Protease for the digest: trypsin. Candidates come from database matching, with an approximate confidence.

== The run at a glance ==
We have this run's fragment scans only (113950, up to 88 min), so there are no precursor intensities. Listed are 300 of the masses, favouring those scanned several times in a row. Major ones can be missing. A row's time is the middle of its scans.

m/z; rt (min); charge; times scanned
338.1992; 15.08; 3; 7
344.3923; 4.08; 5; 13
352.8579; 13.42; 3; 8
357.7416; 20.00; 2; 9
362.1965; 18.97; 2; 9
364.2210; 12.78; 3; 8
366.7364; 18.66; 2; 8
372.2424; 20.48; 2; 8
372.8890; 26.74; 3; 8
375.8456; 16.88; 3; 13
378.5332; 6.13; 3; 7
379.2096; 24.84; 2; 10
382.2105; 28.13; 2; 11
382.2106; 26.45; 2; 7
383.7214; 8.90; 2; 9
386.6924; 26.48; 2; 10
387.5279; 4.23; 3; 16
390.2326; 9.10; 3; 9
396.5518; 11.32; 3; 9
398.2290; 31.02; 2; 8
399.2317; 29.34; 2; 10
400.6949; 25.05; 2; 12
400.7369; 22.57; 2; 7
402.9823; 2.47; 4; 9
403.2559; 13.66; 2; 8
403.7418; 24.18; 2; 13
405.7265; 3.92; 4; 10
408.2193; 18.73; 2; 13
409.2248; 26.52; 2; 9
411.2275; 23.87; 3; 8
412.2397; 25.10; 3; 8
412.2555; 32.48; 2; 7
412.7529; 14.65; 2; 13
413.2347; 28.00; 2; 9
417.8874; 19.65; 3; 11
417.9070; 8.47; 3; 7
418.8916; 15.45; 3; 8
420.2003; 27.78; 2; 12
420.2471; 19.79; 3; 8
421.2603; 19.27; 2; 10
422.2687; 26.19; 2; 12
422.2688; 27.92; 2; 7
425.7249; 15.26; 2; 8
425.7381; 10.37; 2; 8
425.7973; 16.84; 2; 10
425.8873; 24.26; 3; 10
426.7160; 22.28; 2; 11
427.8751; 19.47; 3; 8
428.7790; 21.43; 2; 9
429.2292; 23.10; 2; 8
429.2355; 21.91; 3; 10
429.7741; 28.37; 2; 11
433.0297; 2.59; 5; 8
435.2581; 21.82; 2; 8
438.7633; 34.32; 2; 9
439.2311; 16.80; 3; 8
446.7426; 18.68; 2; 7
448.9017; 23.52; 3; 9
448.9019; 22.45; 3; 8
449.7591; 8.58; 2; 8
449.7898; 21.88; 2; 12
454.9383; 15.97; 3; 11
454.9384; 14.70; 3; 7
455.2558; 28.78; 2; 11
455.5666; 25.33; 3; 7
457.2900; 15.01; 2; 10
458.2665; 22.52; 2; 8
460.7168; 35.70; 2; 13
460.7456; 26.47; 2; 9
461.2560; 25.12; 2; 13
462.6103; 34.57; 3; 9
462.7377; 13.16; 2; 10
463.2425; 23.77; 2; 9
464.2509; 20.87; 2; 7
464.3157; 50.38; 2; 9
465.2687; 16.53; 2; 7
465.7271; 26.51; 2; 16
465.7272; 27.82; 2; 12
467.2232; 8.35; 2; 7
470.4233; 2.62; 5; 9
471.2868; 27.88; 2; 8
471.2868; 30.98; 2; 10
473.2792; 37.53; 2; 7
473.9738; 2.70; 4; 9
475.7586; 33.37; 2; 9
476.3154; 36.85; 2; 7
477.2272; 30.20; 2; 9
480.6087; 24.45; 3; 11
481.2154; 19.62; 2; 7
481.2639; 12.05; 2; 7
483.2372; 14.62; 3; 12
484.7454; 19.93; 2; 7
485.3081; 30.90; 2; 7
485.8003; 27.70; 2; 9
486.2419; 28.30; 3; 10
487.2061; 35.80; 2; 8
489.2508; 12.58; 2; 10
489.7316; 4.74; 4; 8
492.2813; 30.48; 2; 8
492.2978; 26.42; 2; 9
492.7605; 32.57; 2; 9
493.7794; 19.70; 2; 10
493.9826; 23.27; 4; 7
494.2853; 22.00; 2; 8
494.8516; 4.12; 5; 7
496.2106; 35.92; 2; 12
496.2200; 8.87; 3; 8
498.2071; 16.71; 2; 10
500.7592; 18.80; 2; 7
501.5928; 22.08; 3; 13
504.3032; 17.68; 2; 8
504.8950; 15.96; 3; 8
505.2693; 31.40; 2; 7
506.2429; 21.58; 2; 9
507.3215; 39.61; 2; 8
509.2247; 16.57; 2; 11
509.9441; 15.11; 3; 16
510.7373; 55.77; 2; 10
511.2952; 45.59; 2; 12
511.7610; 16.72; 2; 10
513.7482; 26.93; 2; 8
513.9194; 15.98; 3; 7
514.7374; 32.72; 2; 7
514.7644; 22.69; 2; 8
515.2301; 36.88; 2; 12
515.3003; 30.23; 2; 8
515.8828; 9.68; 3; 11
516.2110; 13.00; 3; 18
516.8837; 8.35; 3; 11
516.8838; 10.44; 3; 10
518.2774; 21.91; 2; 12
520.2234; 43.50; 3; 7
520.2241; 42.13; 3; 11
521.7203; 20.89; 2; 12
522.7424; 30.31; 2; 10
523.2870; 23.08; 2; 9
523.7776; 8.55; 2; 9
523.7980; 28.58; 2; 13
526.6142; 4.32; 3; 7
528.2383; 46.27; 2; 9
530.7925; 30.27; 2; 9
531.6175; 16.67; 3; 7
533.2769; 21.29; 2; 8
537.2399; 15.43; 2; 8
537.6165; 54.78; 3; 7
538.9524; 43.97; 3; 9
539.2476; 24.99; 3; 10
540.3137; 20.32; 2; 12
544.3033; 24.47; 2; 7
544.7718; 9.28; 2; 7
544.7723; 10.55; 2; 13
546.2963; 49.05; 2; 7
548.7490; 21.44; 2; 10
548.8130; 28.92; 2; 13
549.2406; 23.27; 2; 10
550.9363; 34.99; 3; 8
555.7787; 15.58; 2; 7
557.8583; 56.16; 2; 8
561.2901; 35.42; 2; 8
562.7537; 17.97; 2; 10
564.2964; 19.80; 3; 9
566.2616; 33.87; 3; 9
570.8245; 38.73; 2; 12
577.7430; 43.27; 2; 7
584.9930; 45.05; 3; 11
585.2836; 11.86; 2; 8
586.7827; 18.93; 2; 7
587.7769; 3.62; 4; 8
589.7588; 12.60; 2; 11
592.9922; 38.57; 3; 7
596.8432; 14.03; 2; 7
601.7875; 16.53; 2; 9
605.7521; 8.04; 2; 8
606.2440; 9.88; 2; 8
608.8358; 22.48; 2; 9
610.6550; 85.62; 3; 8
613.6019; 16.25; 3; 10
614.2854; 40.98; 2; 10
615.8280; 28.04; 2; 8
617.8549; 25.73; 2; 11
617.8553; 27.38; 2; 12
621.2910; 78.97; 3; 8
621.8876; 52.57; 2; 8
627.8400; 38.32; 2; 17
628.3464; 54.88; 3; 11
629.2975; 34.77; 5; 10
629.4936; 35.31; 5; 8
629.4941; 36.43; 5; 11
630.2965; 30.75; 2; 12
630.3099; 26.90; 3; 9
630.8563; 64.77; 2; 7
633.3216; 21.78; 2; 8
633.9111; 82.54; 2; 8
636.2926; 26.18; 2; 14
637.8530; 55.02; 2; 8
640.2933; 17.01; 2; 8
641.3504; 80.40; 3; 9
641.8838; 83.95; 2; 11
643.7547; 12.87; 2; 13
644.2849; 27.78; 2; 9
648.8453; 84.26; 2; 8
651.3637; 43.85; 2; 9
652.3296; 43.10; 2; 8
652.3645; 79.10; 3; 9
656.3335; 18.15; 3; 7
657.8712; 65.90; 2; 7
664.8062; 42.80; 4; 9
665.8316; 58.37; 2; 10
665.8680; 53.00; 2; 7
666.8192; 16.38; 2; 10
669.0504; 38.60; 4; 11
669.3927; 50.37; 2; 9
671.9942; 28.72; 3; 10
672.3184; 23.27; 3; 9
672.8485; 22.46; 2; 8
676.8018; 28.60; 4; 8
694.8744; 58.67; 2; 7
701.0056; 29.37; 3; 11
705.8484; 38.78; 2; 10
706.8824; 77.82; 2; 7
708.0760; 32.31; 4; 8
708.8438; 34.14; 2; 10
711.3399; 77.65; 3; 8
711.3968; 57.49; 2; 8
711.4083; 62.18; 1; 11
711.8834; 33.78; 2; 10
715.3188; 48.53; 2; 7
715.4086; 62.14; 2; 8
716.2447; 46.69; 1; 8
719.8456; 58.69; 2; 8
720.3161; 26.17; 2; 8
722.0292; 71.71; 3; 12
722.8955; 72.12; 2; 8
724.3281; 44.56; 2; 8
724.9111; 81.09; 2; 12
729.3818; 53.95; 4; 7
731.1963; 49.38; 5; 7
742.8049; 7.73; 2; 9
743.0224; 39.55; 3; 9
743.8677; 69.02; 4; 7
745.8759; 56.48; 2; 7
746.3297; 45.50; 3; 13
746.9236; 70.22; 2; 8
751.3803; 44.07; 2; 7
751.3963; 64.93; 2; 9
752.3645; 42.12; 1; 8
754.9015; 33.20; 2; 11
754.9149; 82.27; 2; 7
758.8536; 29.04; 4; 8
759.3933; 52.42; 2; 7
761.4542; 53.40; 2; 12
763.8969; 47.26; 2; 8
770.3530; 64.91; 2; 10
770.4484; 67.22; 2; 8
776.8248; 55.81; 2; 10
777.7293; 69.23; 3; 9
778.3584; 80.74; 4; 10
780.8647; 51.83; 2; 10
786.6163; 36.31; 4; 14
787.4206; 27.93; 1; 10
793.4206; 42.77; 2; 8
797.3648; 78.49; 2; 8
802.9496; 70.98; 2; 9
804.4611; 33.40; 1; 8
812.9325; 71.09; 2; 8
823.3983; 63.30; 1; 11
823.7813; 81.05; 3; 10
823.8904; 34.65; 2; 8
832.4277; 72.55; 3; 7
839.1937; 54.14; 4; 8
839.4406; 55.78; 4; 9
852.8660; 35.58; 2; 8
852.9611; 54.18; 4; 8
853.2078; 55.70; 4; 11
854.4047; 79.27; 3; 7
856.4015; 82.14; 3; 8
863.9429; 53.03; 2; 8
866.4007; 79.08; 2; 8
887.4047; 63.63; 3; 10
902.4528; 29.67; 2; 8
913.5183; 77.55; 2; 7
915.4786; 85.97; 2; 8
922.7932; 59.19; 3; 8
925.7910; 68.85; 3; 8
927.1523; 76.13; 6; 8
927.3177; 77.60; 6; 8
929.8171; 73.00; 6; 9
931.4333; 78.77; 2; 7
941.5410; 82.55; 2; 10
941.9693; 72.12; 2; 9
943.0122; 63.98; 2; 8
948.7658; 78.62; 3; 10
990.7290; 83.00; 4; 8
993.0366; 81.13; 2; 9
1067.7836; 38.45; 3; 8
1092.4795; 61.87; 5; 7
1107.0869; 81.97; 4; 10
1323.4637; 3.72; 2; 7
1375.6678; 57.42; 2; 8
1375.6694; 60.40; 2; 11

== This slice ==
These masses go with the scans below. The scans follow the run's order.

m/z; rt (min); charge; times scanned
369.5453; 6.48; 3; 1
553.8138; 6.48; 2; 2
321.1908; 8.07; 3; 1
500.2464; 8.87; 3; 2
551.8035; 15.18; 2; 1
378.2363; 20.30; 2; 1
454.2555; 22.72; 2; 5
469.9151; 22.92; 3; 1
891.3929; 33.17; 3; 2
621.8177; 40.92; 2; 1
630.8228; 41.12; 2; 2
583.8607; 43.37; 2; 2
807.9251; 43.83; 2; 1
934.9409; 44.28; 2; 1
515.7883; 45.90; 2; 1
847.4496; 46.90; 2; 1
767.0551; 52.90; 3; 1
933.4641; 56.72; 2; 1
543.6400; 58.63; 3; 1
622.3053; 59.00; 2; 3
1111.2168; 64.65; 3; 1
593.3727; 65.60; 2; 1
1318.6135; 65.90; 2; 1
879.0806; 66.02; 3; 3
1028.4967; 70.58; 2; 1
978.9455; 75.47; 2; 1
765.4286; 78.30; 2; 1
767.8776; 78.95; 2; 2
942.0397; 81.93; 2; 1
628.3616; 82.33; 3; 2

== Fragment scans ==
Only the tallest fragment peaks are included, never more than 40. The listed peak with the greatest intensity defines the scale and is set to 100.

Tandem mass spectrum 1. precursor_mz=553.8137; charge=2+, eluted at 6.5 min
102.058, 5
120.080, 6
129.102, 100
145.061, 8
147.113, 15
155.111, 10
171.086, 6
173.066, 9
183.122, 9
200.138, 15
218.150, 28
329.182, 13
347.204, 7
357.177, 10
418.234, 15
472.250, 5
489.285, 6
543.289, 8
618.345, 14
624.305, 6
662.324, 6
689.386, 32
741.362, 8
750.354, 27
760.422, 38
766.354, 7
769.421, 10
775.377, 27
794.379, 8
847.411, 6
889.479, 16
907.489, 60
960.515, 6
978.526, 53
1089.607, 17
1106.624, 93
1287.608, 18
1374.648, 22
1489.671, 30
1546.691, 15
Fragment ions: 147.113 y1; 218.150 y2; 418.234 y4; 618.345 y6; 907.489 y9; 978.526 y10; 200.138 b2; 347.204 b3; 489.285 b5; 689.386 b7; 760.422 b8; 889.479 b9; 960.515 b10; 129.102 y1-H2O; 329.182 y3-H2O; 472.250 b5-NH3; 1106.624 precursor; 120.080 immonium F
Candidate: KAFAATVAEAK [99%]

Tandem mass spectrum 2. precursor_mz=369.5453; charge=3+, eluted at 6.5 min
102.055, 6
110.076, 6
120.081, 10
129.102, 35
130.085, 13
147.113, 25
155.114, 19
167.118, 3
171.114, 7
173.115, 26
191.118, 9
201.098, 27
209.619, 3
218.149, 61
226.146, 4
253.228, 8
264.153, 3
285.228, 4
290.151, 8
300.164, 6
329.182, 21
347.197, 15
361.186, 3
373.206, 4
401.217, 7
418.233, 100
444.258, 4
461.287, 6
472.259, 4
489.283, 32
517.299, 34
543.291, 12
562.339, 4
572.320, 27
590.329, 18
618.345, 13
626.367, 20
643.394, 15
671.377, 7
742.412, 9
Same neutral mass as scan 1, in a different charge state and at about the same time. The peaks in common include scan 1's b5, y1, y2, y4 and y6.
Fragment ions: 147.113 y1; 218.149 y2; 347.197 y3; 418.233 y4; 209.619 y4^2+; 517.299 y5; 618.345 y6; 489.283 b5; 590.329 b6; 129.102 y1-H2O; 130.085 y1-NH3; 329.182 y3-H2O; 401.217 b4-NH3; 472.259 b5-NH3; 572.320 b6-H2O; 461.287 a5; 562.339 a6; 171.114 int(VA); 290.151 int(AFA); 361.186 int(AFAA); 102.055 immonium E; 120.081 immonium F
Candidate: KAFAATVAEAK [99%]

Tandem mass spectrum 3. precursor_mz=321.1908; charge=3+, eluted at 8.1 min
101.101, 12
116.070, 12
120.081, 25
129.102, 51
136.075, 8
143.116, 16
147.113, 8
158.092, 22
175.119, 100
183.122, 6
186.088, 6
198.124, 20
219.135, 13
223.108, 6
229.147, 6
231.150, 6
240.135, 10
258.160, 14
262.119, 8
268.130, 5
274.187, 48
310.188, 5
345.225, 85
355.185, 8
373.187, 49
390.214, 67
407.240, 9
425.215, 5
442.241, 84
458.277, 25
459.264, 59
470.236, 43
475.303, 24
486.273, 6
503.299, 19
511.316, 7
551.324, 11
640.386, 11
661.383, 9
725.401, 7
Fragment ions: 175.119 y1; 274.187 y2; 345.225 y3; 459.264 y4; 390.214 b3; 503.299 b4; 158.092 y1-NH3; 442.241 y4-NH3; 258.160 b2-H2O; 373.187 b3-NH3; 486.273 b4-NH3; 475.303 a4; 186.088 int(NA); 262.119 int(FN); 120.081 immonium F
Candidate: KFNINAVR [99%]

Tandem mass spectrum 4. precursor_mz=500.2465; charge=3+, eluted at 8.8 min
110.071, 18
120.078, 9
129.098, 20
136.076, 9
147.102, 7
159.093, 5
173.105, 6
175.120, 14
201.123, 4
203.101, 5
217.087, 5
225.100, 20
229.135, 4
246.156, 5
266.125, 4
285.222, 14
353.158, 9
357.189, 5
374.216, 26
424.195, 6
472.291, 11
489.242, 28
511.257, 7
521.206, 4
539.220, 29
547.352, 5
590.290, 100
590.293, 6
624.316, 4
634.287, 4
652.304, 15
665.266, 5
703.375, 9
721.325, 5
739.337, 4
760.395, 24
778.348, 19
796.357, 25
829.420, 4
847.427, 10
Fragment ions: 175.120 y1; 246.156 y2; 374.216 y3; 489.242 y4; 590.290 y5; 703.375 y6; 760.395 y7; 847.427 y8; 225.100 b2; 353.158 b3; 424.195 b4; 539.220 b5; 652.304 b6; 739.337 b7; 796.357 b8; 357.189 y3-NH3; 829.420 y8-H2O; 521.206 b5-H2O; 634.287 b6-H2O; 721.325 b7-H2O; 778.348 b8-H2O; 201.123 int(LS); 266.125 int(HQ); 110.071 immonium H
Candidate: SHQADLSGITDQAR [99%]

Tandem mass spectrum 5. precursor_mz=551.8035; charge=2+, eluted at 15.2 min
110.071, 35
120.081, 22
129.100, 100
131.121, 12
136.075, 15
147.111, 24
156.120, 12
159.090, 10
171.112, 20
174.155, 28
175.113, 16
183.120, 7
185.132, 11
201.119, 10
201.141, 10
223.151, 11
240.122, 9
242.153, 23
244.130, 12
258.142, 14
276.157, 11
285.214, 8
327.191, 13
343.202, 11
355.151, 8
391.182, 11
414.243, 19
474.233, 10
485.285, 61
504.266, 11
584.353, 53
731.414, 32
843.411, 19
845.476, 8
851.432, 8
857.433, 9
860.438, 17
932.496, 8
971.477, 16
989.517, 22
Fragment ions: 414.243 y4; 485.285 y5; 584.353 y6; 731.414 y7; 845.476 y8; 932.496 y9; 989.517 y10; 171.112 b2; 258.142 b3; 120.081 immonium F
Candidate: LGSNFVAAPAR [99%]

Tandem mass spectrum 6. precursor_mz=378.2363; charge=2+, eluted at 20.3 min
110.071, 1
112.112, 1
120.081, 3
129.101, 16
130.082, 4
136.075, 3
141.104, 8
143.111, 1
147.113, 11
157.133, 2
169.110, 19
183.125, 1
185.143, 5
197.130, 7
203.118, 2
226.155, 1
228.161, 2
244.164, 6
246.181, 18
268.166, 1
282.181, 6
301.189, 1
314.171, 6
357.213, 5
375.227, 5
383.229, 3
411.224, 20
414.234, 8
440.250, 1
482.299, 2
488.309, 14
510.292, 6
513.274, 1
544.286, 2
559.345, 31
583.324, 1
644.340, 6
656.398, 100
Fragment ions: 147.113 y1; 246.181 y2; 375.227 y3; 488.309 y4; 559.345 y5; 656.398 y6; 197.130 b2; 268.166 b3; 510.292 b5; 129.101 y1-H2O; 357.213 y3-H2O; 482.299 a5; 282.181 int(PAI); 314.171 int(AIE); 411.224 int(PAIE)
Candidate: VPAIEVK [99%]

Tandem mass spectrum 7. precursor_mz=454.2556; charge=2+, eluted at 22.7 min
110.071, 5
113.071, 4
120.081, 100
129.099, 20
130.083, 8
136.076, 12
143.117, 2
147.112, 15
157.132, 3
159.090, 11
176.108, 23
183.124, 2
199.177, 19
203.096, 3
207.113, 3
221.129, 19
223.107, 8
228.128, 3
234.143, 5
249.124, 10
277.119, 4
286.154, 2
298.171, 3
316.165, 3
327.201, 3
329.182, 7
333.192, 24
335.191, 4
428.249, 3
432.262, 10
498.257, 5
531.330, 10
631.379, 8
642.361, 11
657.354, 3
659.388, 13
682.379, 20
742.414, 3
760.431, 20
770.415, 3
Fragment ions: 147.112 y1; 333.192 y2; 432.262 y3; 531.330 y4; 659.388 y5; 760.431 y6; 249.124 b2; 316.165 y2-NH3; 642.361 y5-NH3; 221.129 a2; 286.154 int(VW); 327.201 int(QVV); 329.182 int(TQV); 428.249 int(TQVV); 120.081 immonium F; 159.090 immonium W
Candidate: FTQVVWK [99%]

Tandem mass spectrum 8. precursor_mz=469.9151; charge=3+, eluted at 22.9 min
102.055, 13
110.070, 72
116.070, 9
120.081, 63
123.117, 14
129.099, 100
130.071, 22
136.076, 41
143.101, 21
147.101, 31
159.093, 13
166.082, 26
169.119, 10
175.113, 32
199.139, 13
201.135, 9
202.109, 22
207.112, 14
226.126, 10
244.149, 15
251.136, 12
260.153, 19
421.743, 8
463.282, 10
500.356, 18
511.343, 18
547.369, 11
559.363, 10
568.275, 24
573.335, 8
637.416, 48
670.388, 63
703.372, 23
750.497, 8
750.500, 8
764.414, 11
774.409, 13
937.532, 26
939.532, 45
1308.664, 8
Fragment ions: 573.335 y5; 670.388 y6; 1308.664 y11; 102.055 immonium E; 120.081 immonium F
Candidate: VM[Oxidation]ESFKPGDIIR [90%]

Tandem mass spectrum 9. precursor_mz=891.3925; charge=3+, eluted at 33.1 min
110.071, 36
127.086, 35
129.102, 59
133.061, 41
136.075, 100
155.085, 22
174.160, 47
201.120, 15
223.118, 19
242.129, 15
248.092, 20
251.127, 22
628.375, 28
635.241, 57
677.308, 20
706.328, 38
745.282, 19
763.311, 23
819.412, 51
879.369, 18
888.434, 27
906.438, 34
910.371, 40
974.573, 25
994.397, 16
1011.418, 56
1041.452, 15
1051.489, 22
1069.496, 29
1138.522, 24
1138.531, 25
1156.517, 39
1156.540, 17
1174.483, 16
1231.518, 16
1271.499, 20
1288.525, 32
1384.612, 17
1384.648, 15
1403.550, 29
Fragment ions: 133.061 y1; 248.092 y2; 635.241 y5; 910.371 y7; 1011.418 y8; 1174.483 y9; 1288.525 y11; 1403.550 y12; 706.328 b7; 819.412 b8; 906.438 b9; 1156.540 b11; 1384.648 b13; 994.397 y8-NH3; 1271.499 y11-NH3; 888.434 b9-H2O; 1051.489 b10-H2O; 1138.531 b11-H2O; 127.086 a2; 110.071 immonium H; 136.075 immonium Y
Candidate: GPSQAQHISYSLDGGYTFQHYSDN [99%]

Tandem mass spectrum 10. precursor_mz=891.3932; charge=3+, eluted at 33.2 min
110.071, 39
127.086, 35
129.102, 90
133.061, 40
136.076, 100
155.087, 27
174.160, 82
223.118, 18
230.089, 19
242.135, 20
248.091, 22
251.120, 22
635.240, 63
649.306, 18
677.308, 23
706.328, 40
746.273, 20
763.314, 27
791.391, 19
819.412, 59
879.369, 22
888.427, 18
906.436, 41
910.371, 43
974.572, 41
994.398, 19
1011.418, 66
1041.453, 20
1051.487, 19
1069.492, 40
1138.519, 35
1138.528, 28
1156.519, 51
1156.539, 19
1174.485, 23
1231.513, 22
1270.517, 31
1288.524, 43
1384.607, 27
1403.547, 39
The same precursor as scan 9 and at about the same time. Shared peaks include that scan's y1, y2, y5, y7, y8, y9, y11 and y12.
Fragment ions: 133.061 y1; 248.091 y2; 635.240 y5; 763.314 y6; 910.371 y7; 1011.418 y8; 1174.485 y9; 1231.513 y10; 1288.524 y11; 1403.547 y12; 706.328 b7; 819.412 b8; 906.436 b9; 1069.492 b10; 1156.539 b11; 746.273 y6-NH3; 994.398 y8-NH3; 1270.517 y11-H2O; 888.427 b9-H2O; 1051.487 b10-H2O; 1138.528 b11-H2O; 127.086 a2; 649.306 int(PSQAQH); 110.071 immonium H; 136.076 immonium Y
Candidate: GPSQAQHISYSLDGGYTFQHYSDN [99%]

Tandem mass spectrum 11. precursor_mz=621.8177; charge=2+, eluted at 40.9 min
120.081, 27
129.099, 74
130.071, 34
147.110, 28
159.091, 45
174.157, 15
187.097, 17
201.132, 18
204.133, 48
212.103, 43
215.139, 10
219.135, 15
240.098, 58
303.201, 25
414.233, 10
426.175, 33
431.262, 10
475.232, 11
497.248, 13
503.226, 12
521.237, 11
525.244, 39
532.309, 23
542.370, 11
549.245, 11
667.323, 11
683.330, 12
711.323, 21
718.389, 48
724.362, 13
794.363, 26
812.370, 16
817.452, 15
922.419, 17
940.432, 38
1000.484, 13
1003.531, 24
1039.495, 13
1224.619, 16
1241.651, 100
Fragment ions: 147.110 y1; 204.133 y2; 303.201 y3; 431.262 y4; 532.309 y5; 718.389 y6; 817.452 y7; 1003.531 y8; 240.098 b2; 426.175 b3; 525.244 b4; 711.323 b5; 812.370 b6; 940.432 b7; 1039.495 b8; 414.233 y4-NH3; 794.363 b6-H2O; 922.419 b7-H2O; 212.103 a2; 497.248 a4; 683.330 a5; 159.091 immonium W
Candidate: QE[Dehydrated]WVWTQVGK [90%]

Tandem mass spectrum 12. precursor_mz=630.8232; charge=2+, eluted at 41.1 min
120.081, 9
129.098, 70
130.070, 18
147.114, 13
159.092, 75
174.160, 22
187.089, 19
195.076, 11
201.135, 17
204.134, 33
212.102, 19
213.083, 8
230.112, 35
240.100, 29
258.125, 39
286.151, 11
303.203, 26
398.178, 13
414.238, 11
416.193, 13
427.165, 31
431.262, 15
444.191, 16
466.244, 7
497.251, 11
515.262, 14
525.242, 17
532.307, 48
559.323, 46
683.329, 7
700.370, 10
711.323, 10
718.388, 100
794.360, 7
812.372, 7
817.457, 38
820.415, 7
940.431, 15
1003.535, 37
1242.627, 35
Against scan 11, the neutral mass is about 18.01 Da heavier. Shared peaks include that scan's y1, y2, y3, y4, y5, y6, y7 and y8. Shifted by that mass: that scan's b3 to 444.191.
Fragment ions: 147.114 y1; 204.134 y2; 303.203 y3; 431.262 y4; 532.307 y5; 718.388 y6; 817.457 y7; 1003.535 y8; 444.191 b3; 414.238 y4-NH3; 240.100 b2-H2O; 427.165 b3-NH3; 525.242 b4-H2O; 711.323 b5-H2O; 812.372 b6-H2O; 940.431 b7-H2O; 230.112 a2; 416.193 a3; 515.262 int(VWTQ); 159.092 immonium W
Candidate: QEWVWTQVGK [99%]

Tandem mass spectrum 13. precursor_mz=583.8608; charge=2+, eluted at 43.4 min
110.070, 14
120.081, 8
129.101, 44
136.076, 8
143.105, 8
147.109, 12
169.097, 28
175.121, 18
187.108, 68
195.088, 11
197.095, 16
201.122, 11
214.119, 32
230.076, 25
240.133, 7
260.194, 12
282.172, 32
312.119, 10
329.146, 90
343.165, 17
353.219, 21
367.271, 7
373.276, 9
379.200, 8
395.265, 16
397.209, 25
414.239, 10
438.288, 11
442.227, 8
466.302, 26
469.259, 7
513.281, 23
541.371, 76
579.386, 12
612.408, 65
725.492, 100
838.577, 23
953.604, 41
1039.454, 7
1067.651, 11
Fragment ions: 260.194 y2; 541.371 y5; 612.408 y6; 725.492 y7; 838.577 y8; 953.604 y9; 1067.651 y10; 214.119 b2; 329.146 b3; 442.227 b4; 129.101 y1-H2O; 197.095 b2-NH3; 312.119 b3-NH3; 169.097 int(AP); 230.076 int(ND); 240.133 int(APA); 353.219 int(IAPA); 395.265 int(IIAP)
Candidate: VNDIIAPALIK [99%]

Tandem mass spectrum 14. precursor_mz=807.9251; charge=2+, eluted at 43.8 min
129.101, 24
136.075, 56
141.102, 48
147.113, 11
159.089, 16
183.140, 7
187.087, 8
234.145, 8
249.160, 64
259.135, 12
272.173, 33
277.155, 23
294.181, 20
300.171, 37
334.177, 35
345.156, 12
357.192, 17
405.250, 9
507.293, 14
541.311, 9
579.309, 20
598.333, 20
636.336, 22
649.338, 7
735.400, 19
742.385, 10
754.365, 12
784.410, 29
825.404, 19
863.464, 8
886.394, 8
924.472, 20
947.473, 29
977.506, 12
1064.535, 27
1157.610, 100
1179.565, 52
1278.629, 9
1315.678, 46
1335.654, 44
Fragment ions: 147.113 y1; 234.145 y2; 541.311 y5; 598.333 y6; 784.410 y7; 947.473 y8; 1157.610 y10; 579.309 y10^2+; 1315.678 y12; 300.171 b2; 357.192 b3; 129.101 y1-H2O; 649.338 y12-H2O^2+; 742.385 y13-H2O^2+; 272.173 a2; 249.160 int(LY-CO); 277.155 int(LY); 345.156 int(WGT); 754.365 int(PLYWGH); 136.075 immonium Y
Candidate: IWGTPLYWGHAVSK [99%]

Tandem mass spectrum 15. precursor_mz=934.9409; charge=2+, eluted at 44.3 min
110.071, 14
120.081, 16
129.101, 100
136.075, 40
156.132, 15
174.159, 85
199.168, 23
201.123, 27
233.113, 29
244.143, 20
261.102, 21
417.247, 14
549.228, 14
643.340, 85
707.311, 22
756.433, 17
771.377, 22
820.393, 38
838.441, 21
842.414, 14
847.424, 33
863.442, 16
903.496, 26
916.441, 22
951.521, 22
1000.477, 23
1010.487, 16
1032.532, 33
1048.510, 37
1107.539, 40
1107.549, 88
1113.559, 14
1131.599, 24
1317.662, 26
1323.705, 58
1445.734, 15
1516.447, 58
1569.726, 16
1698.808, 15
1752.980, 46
Fragment ions: 417.247 y4; 643.340 y6; 756.433 y7; 903.496 y8; 1032.532 y9; 1131.599 y10; 1317.662 y12; 1445.734 y14; 129.101 y1-H2O; 201.123 y2-NH3; 120.081 immonium F; 136.075 immonium Y
Candidate: EMYGAGEVEFLPEAQAK [99%]

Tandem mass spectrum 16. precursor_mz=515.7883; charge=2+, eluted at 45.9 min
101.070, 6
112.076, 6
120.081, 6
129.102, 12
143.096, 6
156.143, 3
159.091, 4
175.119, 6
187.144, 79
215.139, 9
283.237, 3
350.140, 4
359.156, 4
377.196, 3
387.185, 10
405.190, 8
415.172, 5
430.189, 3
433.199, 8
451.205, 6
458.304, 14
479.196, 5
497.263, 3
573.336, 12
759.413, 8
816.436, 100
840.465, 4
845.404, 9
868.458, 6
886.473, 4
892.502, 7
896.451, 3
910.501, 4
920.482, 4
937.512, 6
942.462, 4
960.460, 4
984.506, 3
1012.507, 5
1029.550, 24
Fragment ions: 175.119 y1; 458.304 y4; 573.336 y5; 759.413 y6; 816.436 y7; 215.139 b2; 187.144 a2; 159.091 immonium W
Candidate: TIGWDALVR [99%]

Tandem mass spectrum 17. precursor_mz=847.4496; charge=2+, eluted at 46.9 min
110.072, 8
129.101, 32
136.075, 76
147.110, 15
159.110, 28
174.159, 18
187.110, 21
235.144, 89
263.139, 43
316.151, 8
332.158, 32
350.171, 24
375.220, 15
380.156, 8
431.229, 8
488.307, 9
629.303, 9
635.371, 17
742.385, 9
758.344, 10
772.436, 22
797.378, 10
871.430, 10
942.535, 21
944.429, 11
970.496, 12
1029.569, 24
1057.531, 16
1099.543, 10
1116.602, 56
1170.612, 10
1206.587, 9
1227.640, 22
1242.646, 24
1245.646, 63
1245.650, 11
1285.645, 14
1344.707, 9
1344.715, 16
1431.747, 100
Fragment ions: 147.110 y1; 375.220 y3; 488.307 y4; 635.371 y5; 772.436 y6; 942.535 y8; 1029.569 y9; 1116.602 y10; 1245.646 y11; 1344.715 y12; 1431.747 y13; 263.139 b2; 350.171 b3; 1206.587 b11; 129.101 y1-H2O; 1227.640 y11-H2O; 332.158 b3-H2O; 431.229 b4-H2O; 235.144 a2; 316.151 int(SVE); 110.072 immonium H; 136.075 immonium Y
Candidate: YVSVESSGLHFILDK [90%]

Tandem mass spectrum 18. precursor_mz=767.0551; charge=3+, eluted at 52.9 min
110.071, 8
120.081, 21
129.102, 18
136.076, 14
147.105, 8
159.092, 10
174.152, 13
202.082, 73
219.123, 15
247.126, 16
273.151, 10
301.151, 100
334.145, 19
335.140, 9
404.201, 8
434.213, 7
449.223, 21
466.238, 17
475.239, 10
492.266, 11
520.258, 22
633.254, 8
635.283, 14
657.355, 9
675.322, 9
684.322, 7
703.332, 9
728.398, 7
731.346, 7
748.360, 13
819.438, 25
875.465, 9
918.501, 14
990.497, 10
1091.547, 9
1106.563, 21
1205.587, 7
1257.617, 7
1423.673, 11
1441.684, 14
Fragment ions: 657.355 y5; 728.398 y6; 875.465 y7; 990.497 y8; 1091.547 y9; 1205.587 y10; 819.438 b8; 918.501 b9; 129.102 y1-H2O; 731.346 y13-NH3^2+; 703.332 b14-NH3^2+; 110.071 immonium H; 120.081 immonium F; 136.076 immonium Y
Candidate: LPAHN[Deamidated]TAIVSSNTDFAFSLYK with an M+2 precursor [90%]

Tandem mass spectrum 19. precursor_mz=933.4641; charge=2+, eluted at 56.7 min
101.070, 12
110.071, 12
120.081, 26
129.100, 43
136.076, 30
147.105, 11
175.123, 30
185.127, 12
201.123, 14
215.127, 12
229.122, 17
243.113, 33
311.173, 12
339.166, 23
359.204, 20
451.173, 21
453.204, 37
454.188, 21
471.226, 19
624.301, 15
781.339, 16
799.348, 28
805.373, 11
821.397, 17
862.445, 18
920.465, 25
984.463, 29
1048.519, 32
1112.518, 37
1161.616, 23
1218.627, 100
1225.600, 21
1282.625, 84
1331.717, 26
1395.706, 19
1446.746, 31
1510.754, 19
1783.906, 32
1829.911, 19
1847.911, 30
Fragment ions: 821.397 y6; 984.463 y7; 1112.518 y8; 1225.600 y9; 1282.625 y10; 1395.706 y11; 1510.754 y12; 243.113 b2; 471.226 b4; 920.465 y7-CH4SO; 1048.519 y8-CH4SO; 1218.627 y10-CH4SO; 1331.717 y11-CH4SO; 1446.746 y12-CH4SO; 339.166 b3-NH3; 453.204 b4-H2O; 454.188 b4-NH3; 624.301 b6-NH3; 101.070 a1; 136.076 immonium Y
Candidate: QNLDIGLQYM[Oxidation]EAWLR [99%]

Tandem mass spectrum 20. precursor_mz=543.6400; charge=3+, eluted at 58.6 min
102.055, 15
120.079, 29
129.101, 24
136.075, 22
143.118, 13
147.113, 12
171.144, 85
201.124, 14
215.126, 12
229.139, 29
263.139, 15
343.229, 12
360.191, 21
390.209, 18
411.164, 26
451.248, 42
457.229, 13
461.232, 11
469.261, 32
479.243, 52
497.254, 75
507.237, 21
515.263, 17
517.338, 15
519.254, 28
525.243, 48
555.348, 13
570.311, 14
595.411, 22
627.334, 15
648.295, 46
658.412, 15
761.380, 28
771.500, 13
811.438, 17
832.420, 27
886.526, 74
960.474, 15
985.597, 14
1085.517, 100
Fragment ions: 390.209 y4; 519.254 y5; 648.295 y6; 761.380 y7; 832.420 y8; 960.474 y9; 555.348 b6; 143.118 a2; 102.055 immonium E
Candidate: VATAVILQALEEGSAR with an M+1 precursor [90%]

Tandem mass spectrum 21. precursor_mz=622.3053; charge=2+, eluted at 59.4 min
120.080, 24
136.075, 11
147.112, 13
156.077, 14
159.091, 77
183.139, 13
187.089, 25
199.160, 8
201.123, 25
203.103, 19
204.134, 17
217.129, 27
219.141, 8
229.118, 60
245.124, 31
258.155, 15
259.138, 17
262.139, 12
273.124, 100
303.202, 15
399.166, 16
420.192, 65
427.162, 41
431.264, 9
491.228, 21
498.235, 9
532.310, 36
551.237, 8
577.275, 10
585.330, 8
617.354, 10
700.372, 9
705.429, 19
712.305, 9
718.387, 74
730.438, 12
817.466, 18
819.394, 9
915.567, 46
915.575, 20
Against scan 12, this peptide measures about 17.04 Da lighter. The peaks in common include that scan's y1, y2, y3, y4, y5, y6 and y7. Shifted by that mass: scan 12's b3 to 427.162.
Fragment ions: 147.112 y1; 204.134 y2; 303.202 y3; 431.264 y4; 532.310 y5; 718.387 y6; 817.466 y7; 427.162 b3; 712.305 b5; 700.372 y6-H2O; 399.166 a3; 159.091 immonium W
Candidate: [Gln->pyro-Glu]-QEWVWTQVGK [90%]

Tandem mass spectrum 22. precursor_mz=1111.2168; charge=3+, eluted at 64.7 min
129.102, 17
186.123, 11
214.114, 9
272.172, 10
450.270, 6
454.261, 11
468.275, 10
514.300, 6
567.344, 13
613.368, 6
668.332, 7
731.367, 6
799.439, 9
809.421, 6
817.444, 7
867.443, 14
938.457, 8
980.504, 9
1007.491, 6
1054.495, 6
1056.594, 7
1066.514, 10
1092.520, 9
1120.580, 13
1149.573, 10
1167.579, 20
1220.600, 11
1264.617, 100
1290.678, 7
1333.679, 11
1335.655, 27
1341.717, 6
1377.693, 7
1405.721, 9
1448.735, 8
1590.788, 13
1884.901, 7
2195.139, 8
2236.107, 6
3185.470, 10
Fragment ions: 272.172 y2; 514.300 y4; 613.368 y5; 1120.580 y9; 1290.678 y11; 1405.721 y12; 1054.495 b10; 1167.579 b11; 1264.617 b12; 1377.693 b13; 1341.717 y12-CH4SO; 1149.573 b11-H2O; 186.123 int(GK)
Candidate: DGKPVSAFHDIPLYADEAN[Deamidated]GIFNM[Oxidation]VVEIPR [85%] / other [15%]

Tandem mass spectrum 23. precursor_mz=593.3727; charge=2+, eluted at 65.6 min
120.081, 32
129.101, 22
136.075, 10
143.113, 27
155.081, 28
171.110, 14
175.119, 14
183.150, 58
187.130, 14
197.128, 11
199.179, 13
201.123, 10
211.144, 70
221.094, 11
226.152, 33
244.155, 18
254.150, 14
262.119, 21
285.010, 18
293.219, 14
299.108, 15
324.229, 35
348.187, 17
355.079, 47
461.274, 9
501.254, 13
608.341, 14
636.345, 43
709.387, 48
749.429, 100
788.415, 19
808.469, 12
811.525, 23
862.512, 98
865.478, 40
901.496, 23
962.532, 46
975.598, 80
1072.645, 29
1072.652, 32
Fragment ions: 175.119 y1; 636.345 y5; 749.429 y6; 862.512 y7; 975.598 y8; 1072.652 y9; 211.144 b2; 324.229 b3; 183.150 a2; 201.123 int(TV); 262.119 int(NF); 120.081 immonium F
Candidate: LPLILNFTVR [99%]

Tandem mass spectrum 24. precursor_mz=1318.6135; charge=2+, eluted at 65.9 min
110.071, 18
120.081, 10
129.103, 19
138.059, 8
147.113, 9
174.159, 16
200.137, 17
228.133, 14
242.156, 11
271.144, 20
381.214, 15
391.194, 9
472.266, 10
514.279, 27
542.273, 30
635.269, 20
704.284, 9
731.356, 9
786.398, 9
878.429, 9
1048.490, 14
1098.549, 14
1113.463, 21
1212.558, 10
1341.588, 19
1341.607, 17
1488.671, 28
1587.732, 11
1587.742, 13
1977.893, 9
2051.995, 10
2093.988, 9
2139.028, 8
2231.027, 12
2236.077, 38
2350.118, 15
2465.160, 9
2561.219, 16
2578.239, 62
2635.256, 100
Fragment ions: 147.113 y1; 381.214 y3; 786.398 y6; 1048.490 y8; 2093.988 y17; 2231.027 y18; 2465.160 y20; 542.273 b5; 1113.463 b10; 1212.558 b11; 1341.588 b12; 1488.671 b13; 1587.732 b14; 129.103 y1-H2O; 514.279 a5; 110.071 immonium H; 120.081 immonium F
Candidate: VAAYHPETDEVEFVFDEYLYAK with an M+1 precursor [99%]

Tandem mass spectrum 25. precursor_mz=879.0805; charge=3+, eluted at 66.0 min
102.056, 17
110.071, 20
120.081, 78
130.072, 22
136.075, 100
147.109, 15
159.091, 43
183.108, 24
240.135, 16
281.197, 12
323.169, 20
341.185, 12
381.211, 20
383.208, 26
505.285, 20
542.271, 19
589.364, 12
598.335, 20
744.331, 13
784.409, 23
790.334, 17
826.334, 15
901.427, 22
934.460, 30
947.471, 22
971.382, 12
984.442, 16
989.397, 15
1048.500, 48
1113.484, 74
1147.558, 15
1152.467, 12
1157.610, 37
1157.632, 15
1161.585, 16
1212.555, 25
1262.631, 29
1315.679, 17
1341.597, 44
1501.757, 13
Fragment ions: 381.211 y3; 901.427 y7; 1048.500 y8; 1147.558 y9; 542.271 b5; 984.442 b9; 1113.484 b10; 1212.555 b11; 1341.597 b12; 102.056 immonium E; 110.071 immonium H; 120.081 immonium F; 136.075 immonium Y
Candidate: VAAYHPETDEVEFVFDEYLYAK [90%]

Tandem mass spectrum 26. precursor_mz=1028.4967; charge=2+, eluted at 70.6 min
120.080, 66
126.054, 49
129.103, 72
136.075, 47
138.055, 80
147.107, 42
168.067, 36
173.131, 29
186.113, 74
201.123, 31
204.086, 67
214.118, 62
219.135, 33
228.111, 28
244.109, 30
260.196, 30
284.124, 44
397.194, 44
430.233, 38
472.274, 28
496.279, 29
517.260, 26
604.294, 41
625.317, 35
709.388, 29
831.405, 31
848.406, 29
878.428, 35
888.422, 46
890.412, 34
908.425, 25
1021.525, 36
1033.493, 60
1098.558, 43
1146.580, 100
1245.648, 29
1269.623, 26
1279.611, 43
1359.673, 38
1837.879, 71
Fragment ions: 430.233 y4; 517.260 y5; 604.294 y6; 848.406 y8; 1033.493 y10; 1146.580 y11; 1245.648 y12; 1359.673 y13; 1837.879 y17; 129.103 y1-H2O; 201.123 y2-NH3; 831.405 y8-NH3; 284.124 int(PDA); 120.080 immonium F
Candidate: FAPSFM[Oxidation]NVLGQMLSSPDAK [99%]

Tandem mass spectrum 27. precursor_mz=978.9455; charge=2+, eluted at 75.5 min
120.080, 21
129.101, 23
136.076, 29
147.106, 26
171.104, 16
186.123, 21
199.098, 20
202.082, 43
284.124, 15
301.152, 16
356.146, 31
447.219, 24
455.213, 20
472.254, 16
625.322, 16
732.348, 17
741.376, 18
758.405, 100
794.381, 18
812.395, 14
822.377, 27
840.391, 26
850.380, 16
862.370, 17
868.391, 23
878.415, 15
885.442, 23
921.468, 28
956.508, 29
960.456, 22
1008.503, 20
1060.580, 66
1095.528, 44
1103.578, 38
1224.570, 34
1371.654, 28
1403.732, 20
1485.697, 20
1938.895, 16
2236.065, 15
Fragment ions: 447.219 y4; 758.405 y7; 921.468 y8; 1008.503 y9; 1095.528 y10; 1224.570 y11; 1371.654 y12; 1485.697 y13; 822.377 y15^2+; 862.370 b8; 129.101 y1-H2O; 741.376 y7-NH3; 120.080 immonium F; 136.076 immonium Y
Candidate: PTDGTNFESSYPTLDNAK [99%]

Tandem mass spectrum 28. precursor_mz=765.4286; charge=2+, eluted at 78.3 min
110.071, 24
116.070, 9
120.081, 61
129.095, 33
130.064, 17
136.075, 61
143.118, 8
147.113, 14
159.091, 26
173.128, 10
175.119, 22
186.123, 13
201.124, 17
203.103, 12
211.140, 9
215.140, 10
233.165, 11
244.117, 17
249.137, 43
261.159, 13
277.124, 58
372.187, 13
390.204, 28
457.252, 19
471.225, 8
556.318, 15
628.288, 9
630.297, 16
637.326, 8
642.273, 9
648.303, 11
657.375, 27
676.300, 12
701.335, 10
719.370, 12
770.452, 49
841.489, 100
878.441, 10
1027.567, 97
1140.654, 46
Fragment ions: 175.119 y1; 457.252 y4; 556.318 y5; 657.375 y6; 770.452 y7; 841.489 y8; 1027.567 y9; 1140.654 y10; 390.204 b3; 372.187 b3-H2O; 173.128 int(TV-CO); 201.124 int(TV); 215.140 int(LT); 233.165 int(FI-CO); 261.159 int(FI); 120.081 immonium F; 159.091 immonium W
Candidate: EFILWALTVNPAR [99%]

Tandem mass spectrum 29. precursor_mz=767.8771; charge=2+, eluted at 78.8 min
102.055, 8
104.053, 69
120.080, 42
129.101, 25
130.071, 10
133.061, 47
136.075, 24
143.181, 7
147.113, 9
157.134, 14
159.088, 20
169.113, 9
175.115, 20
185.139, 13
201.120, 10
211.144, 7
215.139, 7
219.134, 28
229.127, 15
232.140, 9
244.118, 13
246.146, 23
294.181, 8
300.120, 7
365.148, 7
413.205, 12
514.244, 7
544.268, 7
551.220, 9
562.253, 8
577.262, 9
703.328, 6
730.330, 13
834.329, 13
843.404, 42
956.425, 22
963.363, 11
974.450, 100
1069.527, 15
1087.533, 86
Fragment ions: 133.061 y1; 246.146 y2; 211.144 b2; 413.205 b4; 843.404 b8; 974.450 b9; 1087.533 b10; 1069.527 b10-H2O; 215.139 int(IT); 300.120 int(PSD); 104.053 immonium M
Candidate: LPSDITTDMLMAIN [99%]

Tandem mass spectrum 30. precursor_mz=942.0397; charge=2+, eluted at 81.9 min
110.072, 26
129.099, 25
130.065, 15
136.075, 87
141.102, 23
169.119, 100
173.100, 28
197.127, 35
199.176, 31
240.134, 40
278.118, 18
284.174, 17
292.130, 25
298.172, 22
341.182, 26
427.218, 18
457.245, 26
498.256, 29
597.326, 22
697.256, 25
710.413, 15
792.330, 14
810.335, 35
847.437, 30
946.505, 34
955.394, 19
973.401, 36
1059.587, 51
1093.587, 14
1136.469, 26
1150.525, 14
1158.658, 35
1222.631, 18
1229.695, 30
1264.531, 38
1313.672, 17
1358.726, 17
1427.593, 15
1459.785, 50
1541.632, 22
Fragment ions: 457.245 y3; 847.437 y6; 946.505 y7; 1059.587 y8; 1158.658 y9; 1229.695 y10; 1358.726 y11; 1459.785 y12; 427.218 int(PVTE); 498.256 int(PVTEA); 597.326 int(PVTEAV); 136.075 immonium Y
Candidate: LIPVTEAVLVNYIYFK with an M+1 precursor [90%]

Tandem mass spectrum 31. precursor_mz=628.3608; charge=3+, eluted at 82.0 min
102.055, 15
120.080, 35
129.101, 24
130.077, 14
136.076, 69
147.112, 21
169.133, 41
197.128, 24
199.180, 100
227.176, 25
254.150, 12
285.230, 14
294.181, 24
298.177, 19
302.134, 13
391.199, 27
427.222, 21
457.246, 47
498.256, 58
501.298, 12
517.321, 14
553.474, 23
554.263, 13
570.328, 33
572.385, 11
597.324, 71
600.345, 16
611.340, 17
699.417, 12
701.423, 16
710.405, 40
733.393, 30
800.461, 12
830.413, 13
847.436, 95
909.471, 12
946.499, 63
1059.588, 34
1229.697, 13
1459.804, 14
Fragment ions: 147.112 y1; 294.181 y2; 457.246 y3; 570.328 y4; 733.393 y5; 847.436 y6; 946.499 y7; 1059.588 y8; 1229.697 y10; 227.176 b2; 129.101 y1-H2O; 830.413 y6-NH3; 199.180 a2; 169.133 int(PV-CO); 197.128 int(PV); 298.177 int(PVT); 302.134 int(TEA); 391.199 int(NYI); 427.222 int(PVTE); 498.256 int(PVTEA); 554.263 int(NYIY); 597.324 int(PVTEAV); 102.055 immonium E; 120.080 immonium F; 136.076 immonium Y
Candidate: LIPVTEAVLVNYIYFK with an M+1 precursor [90%]

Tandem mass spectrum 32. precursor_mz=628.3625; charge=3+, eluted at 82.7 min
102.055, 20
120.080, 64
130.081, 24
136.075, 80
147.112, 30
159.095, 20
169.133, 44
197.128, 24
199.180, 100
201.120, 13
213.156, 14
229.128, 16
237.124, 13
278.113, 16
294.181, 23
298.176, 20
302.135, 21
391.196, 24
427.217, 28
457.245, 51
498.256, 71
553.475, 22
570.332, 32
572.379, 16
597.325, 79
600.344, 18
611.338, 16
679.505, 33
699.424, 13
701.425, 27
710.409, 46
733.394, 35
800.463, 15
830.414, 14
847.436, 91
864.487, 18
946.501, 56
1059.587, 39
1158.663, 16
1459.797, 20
Fragment ions: 147.112 y1; 294.181 y2; 457.245 y3; 229.128 y3^2+; 570.332 y4; 733.394 y5; 847.436 y6; 946.501 y7; 1059.587 y8; 1158.663 y9; 1459.797 y12; 830.414 y6-NH3; 199.180 a2; 169.133 int(PV-CO); 197.128 int(PV); 278.113 int(NY); 298.176 int(PVT); 302.135 int(TEA); 391.196 int(NYI); 427.217 int(PVTE); 498.256 int(PVTEA); 597.325 int(PVTEAV); 102.055 immonium E; 120.080 immonium F; 136.075 immonium Y
Candidate: LIPVTEAVLVNYIYFK with an M+1 precursor [90%]

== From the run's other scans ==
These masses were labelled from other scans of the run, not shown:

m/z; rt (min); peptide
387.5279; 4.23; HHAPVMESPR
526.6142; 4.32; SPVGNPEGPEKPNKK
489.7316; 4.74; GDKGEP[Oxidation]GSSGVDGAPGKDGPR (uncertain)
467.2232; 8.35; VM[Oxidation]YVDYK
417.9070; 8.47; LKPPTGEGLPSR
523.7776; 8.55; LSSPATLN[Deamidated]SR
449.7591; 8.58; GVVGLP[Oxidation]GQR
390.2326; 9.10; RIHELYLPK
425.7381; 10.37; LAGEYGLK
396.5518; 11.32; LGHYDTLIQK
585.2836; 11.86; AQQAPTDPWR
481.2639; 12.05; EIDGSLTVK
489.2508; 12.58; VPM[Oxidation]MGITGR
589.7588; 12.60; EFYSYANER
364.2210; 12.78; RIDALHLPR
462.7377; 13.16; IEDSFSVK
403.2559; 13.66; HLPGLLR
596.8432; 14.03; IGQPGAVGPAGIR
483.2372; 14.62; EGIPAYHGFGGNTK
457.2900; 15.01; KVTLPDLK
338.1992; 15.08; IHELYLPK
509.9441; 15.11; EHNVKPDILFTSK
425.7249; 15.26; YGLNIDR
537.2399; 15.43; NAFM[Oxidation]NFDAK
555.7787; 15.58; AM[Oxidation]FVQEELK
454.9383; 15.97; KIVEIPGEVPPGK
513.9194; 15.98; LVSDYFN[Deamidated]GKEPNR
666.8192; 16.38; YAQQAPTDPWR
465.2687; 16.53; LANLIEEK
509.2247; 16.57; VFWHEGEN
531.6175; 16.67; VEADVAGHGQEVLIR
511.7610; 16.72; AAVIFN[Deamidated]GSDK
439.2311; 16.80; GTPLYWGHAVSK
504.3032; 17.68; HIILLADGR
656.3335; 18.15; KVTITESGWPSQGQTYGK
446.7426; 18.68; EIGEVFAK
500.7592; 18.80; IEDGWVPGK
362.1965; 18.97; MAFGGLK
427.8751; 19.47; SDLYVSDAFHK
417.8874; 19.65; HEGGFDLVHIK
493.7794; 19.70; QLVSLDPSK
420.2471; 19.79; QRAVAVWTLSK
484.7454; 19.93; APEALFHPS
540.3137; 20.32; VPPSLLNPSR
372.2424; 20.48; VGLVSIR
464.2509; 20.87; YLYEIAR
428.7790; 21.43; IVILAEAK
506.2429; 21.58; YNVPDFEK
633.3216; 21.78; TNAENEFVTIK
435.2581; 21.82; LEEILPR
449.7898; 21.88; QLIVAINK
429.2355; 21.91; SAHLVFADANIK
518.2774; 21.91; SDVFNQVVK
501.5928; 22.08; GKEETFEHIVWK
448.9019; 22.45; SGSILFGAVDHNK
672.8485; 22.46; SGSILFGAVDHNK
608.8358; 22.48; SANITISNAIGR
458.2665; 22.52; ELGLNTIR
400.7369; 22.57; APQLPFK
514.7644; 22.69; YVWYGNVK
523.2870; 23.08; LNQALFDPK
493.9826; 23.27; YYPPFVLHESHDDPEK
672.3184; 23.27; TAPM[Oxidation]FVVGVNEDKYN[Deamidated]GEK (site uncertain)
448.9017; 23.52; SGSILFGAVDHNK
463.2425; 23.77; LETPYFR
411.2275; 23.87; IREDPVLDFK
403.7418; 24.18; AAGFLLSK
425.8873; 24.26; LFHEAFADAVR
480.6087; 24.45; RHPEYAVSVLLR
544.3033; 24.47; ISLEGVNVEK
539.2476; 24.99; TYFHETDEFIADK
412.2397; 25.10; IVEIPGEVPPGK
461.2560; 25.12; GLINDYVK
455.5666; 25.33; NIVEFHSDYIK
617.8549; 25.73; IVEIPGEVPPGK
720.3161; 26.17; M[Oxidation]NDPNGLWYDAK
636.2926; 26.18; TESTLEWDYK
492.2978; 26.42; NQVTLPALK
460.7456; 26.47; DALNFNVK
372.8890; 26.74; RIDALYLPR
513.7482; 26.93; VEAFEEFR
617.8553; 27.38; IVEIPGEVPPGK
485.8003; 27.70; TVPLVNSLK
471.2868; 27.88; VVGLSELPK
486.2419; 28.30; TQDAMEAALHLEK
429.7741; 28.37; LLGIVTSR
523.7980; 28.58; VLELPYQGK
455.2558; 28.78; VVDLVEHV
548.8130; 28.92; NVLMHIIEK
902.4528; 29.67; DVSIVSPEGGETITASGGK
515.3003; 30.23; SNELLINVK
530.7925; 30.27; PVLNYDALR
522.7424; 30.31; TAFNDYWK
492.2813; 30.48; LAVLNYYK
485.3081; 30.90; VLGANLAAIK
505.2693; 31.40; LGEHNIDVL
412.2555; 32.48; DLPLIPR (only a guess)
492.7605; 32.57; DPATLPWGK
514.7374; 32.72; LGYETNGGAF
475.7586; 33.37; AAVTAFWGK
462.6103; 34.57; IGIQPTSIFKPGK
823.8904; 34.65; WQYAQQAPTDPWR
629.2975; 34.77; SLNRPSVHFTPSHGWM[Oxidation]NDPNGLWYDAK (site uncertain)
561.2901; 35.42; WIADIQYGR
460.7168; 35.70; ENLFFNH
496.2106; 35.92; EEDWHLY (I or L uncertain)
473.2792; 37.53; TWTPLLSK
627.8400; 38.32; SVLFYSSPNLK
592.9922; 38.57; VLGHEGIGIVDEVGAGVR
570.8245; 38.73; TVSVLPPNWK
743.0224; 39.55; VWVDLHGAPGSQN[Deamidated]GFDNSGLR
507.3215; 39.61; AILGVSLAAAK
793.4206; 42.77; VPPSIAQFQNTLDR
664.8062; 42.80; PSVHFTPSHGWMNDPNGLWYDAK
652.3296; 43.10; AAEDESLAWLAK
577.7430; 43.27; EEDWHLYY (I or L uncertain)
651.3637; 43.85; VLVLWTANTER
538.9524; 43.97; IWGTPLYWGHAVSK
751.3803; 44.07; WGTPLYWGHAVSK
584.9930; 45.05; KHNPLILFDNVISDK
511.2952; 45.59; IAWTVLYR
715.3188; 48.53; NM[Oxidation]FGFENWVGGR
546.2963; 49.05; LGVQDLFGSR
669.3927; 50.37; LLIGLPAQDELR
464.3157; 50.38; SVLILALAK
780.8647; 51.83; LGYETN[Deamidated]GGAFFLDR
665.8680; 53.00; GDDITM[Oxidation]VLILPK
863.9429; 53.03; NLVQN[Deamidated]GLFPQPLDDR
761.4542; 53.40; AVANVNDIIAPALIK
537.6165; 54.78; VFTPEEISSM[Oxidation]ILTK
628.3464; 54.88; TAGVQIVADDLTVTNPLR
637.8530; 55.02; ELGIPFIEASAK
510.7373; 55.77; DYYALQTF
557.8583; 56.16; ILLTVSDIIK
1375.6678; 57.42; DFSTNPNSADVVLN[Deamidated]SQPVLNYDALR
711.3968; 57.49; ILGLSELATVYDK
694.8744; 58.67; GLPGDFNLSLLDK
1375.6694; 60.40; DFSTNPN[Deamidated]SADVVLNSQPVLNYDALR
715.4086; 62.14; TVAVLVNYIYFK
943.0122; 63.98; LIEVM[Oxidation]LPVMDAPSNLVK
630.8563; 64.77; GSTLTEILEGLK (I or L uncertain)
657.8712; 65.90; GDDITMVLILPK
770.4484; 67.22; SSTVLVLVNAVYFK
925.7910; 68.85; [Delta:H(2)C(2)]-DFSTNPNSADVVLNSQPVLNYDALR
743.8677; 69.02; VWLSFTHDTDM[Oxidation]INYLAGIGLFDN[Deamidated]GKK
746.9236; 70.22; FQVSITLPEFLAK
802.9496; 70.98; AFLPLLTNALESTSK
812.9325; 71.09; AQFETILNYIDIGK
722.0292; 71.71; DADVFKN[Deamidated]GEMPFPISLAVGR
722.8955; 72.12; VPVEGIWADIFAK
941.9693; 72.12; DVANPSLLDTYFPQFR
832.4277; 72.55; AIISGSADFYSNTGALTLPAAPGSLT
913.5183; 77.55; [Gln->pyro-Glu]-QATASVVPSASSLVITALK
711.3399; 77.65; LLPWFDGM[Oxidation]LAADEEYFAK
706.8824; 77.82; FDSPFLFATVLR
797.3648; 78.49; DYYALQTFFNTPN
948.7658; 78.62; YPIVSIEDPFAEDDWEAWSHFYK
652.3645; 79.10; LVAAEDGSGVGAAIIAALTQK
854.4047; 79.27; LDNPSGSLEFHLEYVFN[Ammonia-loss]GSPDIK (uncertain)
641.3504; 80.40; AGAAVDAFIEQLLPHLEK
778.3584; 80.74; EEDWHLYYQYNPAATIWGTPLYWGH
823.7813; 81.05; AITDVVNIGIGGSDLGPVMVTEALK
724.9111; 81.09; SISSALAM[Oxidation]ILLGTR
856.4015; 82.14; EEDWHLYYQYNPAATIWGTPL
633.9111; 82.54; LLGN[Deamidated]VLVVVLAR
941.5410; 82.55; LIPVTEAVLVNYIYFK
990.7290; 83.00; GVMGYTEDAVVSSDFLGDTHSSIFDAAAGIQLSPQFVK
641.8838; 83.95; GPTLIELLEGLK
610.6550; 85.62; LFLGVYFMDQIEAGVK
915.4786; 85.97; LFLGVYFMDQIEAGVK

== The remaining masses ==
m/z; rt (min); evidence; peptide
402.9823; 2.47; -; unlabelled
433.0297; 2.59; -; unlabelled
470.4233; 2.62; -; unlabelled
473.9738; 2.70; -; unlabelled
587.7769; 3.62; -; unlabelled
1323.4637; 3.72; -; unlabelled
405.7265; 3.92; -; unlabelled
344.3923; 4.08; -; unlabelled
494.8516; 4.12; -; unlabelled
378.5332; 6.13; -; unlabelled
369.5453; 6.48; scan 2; KAFAATVAEAK
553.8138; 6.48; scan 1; KAFAATVAEAK
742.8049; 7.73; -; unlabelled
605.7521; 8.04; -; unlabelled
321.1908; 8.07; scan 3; KFNINAVR
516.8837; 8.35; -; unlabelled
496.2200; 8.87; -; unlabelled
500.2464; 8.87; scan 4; SHQADLSGITDQAR
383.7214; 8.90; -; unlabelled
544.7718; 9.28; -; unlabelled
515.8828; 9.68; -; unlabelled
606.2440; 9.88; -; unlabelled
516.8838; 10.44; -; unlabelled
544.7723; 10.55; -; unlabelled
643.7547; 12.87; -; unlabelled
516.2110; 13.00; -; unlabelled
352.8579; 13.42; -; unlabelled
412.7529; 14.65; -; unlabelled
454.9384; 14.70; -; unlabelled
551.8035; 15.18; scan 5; LGSNFVAAPAR
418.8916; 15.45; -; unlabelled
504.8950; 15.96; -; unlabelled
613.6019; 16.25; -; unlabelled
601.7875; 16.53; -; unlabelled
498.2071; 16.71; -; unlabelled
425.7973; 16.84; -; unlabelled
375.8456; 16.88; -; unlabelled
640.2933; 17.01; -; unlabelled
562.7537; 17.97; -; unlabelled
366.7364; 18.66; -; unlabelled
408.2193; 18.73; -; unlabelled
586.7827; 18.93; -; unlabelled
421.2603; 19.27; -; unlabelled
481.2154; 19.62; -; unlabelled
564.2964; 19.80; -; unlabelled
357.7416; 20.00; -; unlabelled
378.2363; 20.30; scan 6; VPAIEVK
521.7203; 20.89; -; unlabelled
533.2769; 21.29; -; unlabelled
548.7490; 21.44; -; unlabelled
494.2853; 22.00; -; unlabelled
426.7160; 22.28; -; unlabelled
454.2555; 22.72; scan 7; FTQVVWK
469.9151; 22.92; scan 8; VM[Oxidation]ESFKPGDIIR
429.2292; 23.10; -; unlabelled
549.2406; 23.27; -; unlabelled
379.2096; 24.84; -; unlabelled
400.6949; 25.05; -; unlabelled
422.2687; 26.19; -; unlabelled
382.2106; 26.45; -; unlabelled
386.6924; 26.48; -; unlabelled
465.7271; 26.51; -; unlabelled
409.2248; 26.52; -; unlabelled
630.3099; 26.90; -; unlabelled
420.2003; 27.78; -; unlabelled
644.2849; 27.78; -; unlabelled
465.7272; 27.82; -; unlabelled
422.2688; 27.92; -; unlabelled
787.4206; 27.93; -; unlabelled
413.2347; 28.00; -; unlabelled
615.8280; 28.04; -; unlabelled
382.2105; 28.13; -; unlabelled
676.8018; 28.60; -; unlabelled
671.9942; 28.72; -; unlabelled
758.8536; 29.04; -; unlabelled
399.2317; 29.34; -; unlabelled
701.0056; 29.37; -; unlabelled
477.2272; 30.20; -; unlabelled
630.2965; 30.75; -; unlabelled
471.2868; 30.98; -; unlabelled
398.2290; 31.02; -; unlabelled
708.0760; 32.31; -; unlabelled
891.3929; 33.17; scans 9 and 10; GPSQAQHISYSLDGGYTFQHYSDN
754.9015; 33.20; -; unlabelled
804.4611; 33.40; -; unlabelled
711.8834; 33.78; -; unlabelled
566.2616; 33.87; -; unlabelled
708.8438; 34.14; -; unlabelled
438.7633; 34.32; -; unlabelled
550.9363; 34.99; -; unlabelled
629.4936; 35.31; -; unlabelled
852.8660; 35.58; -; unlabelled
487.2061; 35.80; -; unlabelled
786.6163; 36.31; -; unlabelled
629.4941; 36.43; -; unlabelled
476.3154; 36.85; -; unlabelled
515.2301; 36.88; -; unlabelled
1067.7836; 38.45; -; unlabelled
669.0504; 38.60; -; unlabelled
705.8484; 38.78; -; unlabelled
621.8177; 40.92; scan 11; QE[Dehydrated]WVWTQVGK
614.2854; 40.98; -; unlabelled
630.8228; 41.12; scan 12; QEWVWTQVGK
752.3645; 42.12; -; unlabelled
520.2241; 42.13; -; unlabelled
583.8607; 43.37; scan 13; VNDIIAPALIK
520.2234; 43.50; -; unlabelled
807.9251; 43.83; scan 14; IWGTPLYWGHAVSK
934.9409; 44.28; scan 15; EMYGAGEVEFLPEAQAK
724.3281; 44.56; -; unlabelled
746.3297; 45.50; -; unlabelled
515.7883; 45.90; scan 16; TIGWDALVR
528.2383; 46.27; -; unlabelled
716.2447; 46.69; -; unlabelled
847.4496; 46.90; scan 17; YVSVESSGLHFILDK
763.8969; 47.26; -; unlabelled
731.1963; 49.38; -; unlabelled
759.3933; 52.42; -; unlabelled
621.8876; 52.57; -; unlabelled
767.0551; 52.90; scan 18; LPAHN[Deamidated]TAIVSSNTDFAFSLYK with an M+2 precursor
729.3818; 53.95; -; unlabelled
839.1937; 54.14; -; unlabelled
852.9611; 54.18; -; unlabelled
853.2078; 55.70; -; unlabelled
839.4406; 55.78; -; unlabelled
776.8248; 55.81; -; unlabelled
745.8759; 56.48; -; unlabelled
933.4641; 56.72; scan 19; QNLDIGLQYM[Oxidation]EAWLR
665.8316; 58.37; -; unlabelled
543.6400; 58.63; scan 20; VATAVILQALEEGSAR with an M+1 precursor
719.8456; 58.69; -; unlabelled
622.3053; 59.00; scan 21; [Gln->pyro-Glu]-QEWVWTQVGK
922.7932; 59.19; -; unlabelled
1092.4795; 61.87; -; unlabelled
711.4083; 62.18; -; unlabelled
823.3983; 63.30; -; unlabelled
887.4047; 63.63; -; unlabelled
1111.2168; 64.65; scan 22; DGKPVSAFHDIPLYADEAN[Deamidated]GIFNM[Oxidation]VVEIPR
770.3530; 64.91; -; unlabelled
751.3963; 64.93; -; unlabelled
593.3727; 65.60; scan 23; LPLILNFTVR
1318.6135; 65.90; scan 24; VAAYHPETDEVEFVFDEYLYAK with an M+1 precursor
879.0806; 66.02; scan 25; VAAYHPETDEVEFVFDEYLYAK
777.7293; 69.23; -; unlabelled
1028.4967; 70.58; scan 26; FAPSFM[Oxidation]NVLGQMLSSPDAK
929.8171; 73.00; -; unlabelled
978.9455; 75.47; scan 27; PTDGTNFESSYPTLDNAK
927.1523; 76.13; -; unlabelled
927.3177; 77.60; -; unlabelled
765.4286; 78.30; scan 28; EFILWALTVNPAR
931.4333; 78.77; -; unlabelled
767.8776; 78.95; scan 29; LPSDITTDMLMAIN
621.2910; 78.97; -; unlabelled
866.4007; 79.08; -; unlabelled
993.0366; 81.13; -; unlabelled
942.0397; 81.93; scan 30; LIPVTEAVLVNYIYFK with an M+1 precursor
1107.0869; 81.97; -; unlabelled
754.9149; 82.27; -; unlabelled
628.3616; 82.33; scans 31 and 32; LIPVTEAVLVNYIYFK with an M+1 precursor
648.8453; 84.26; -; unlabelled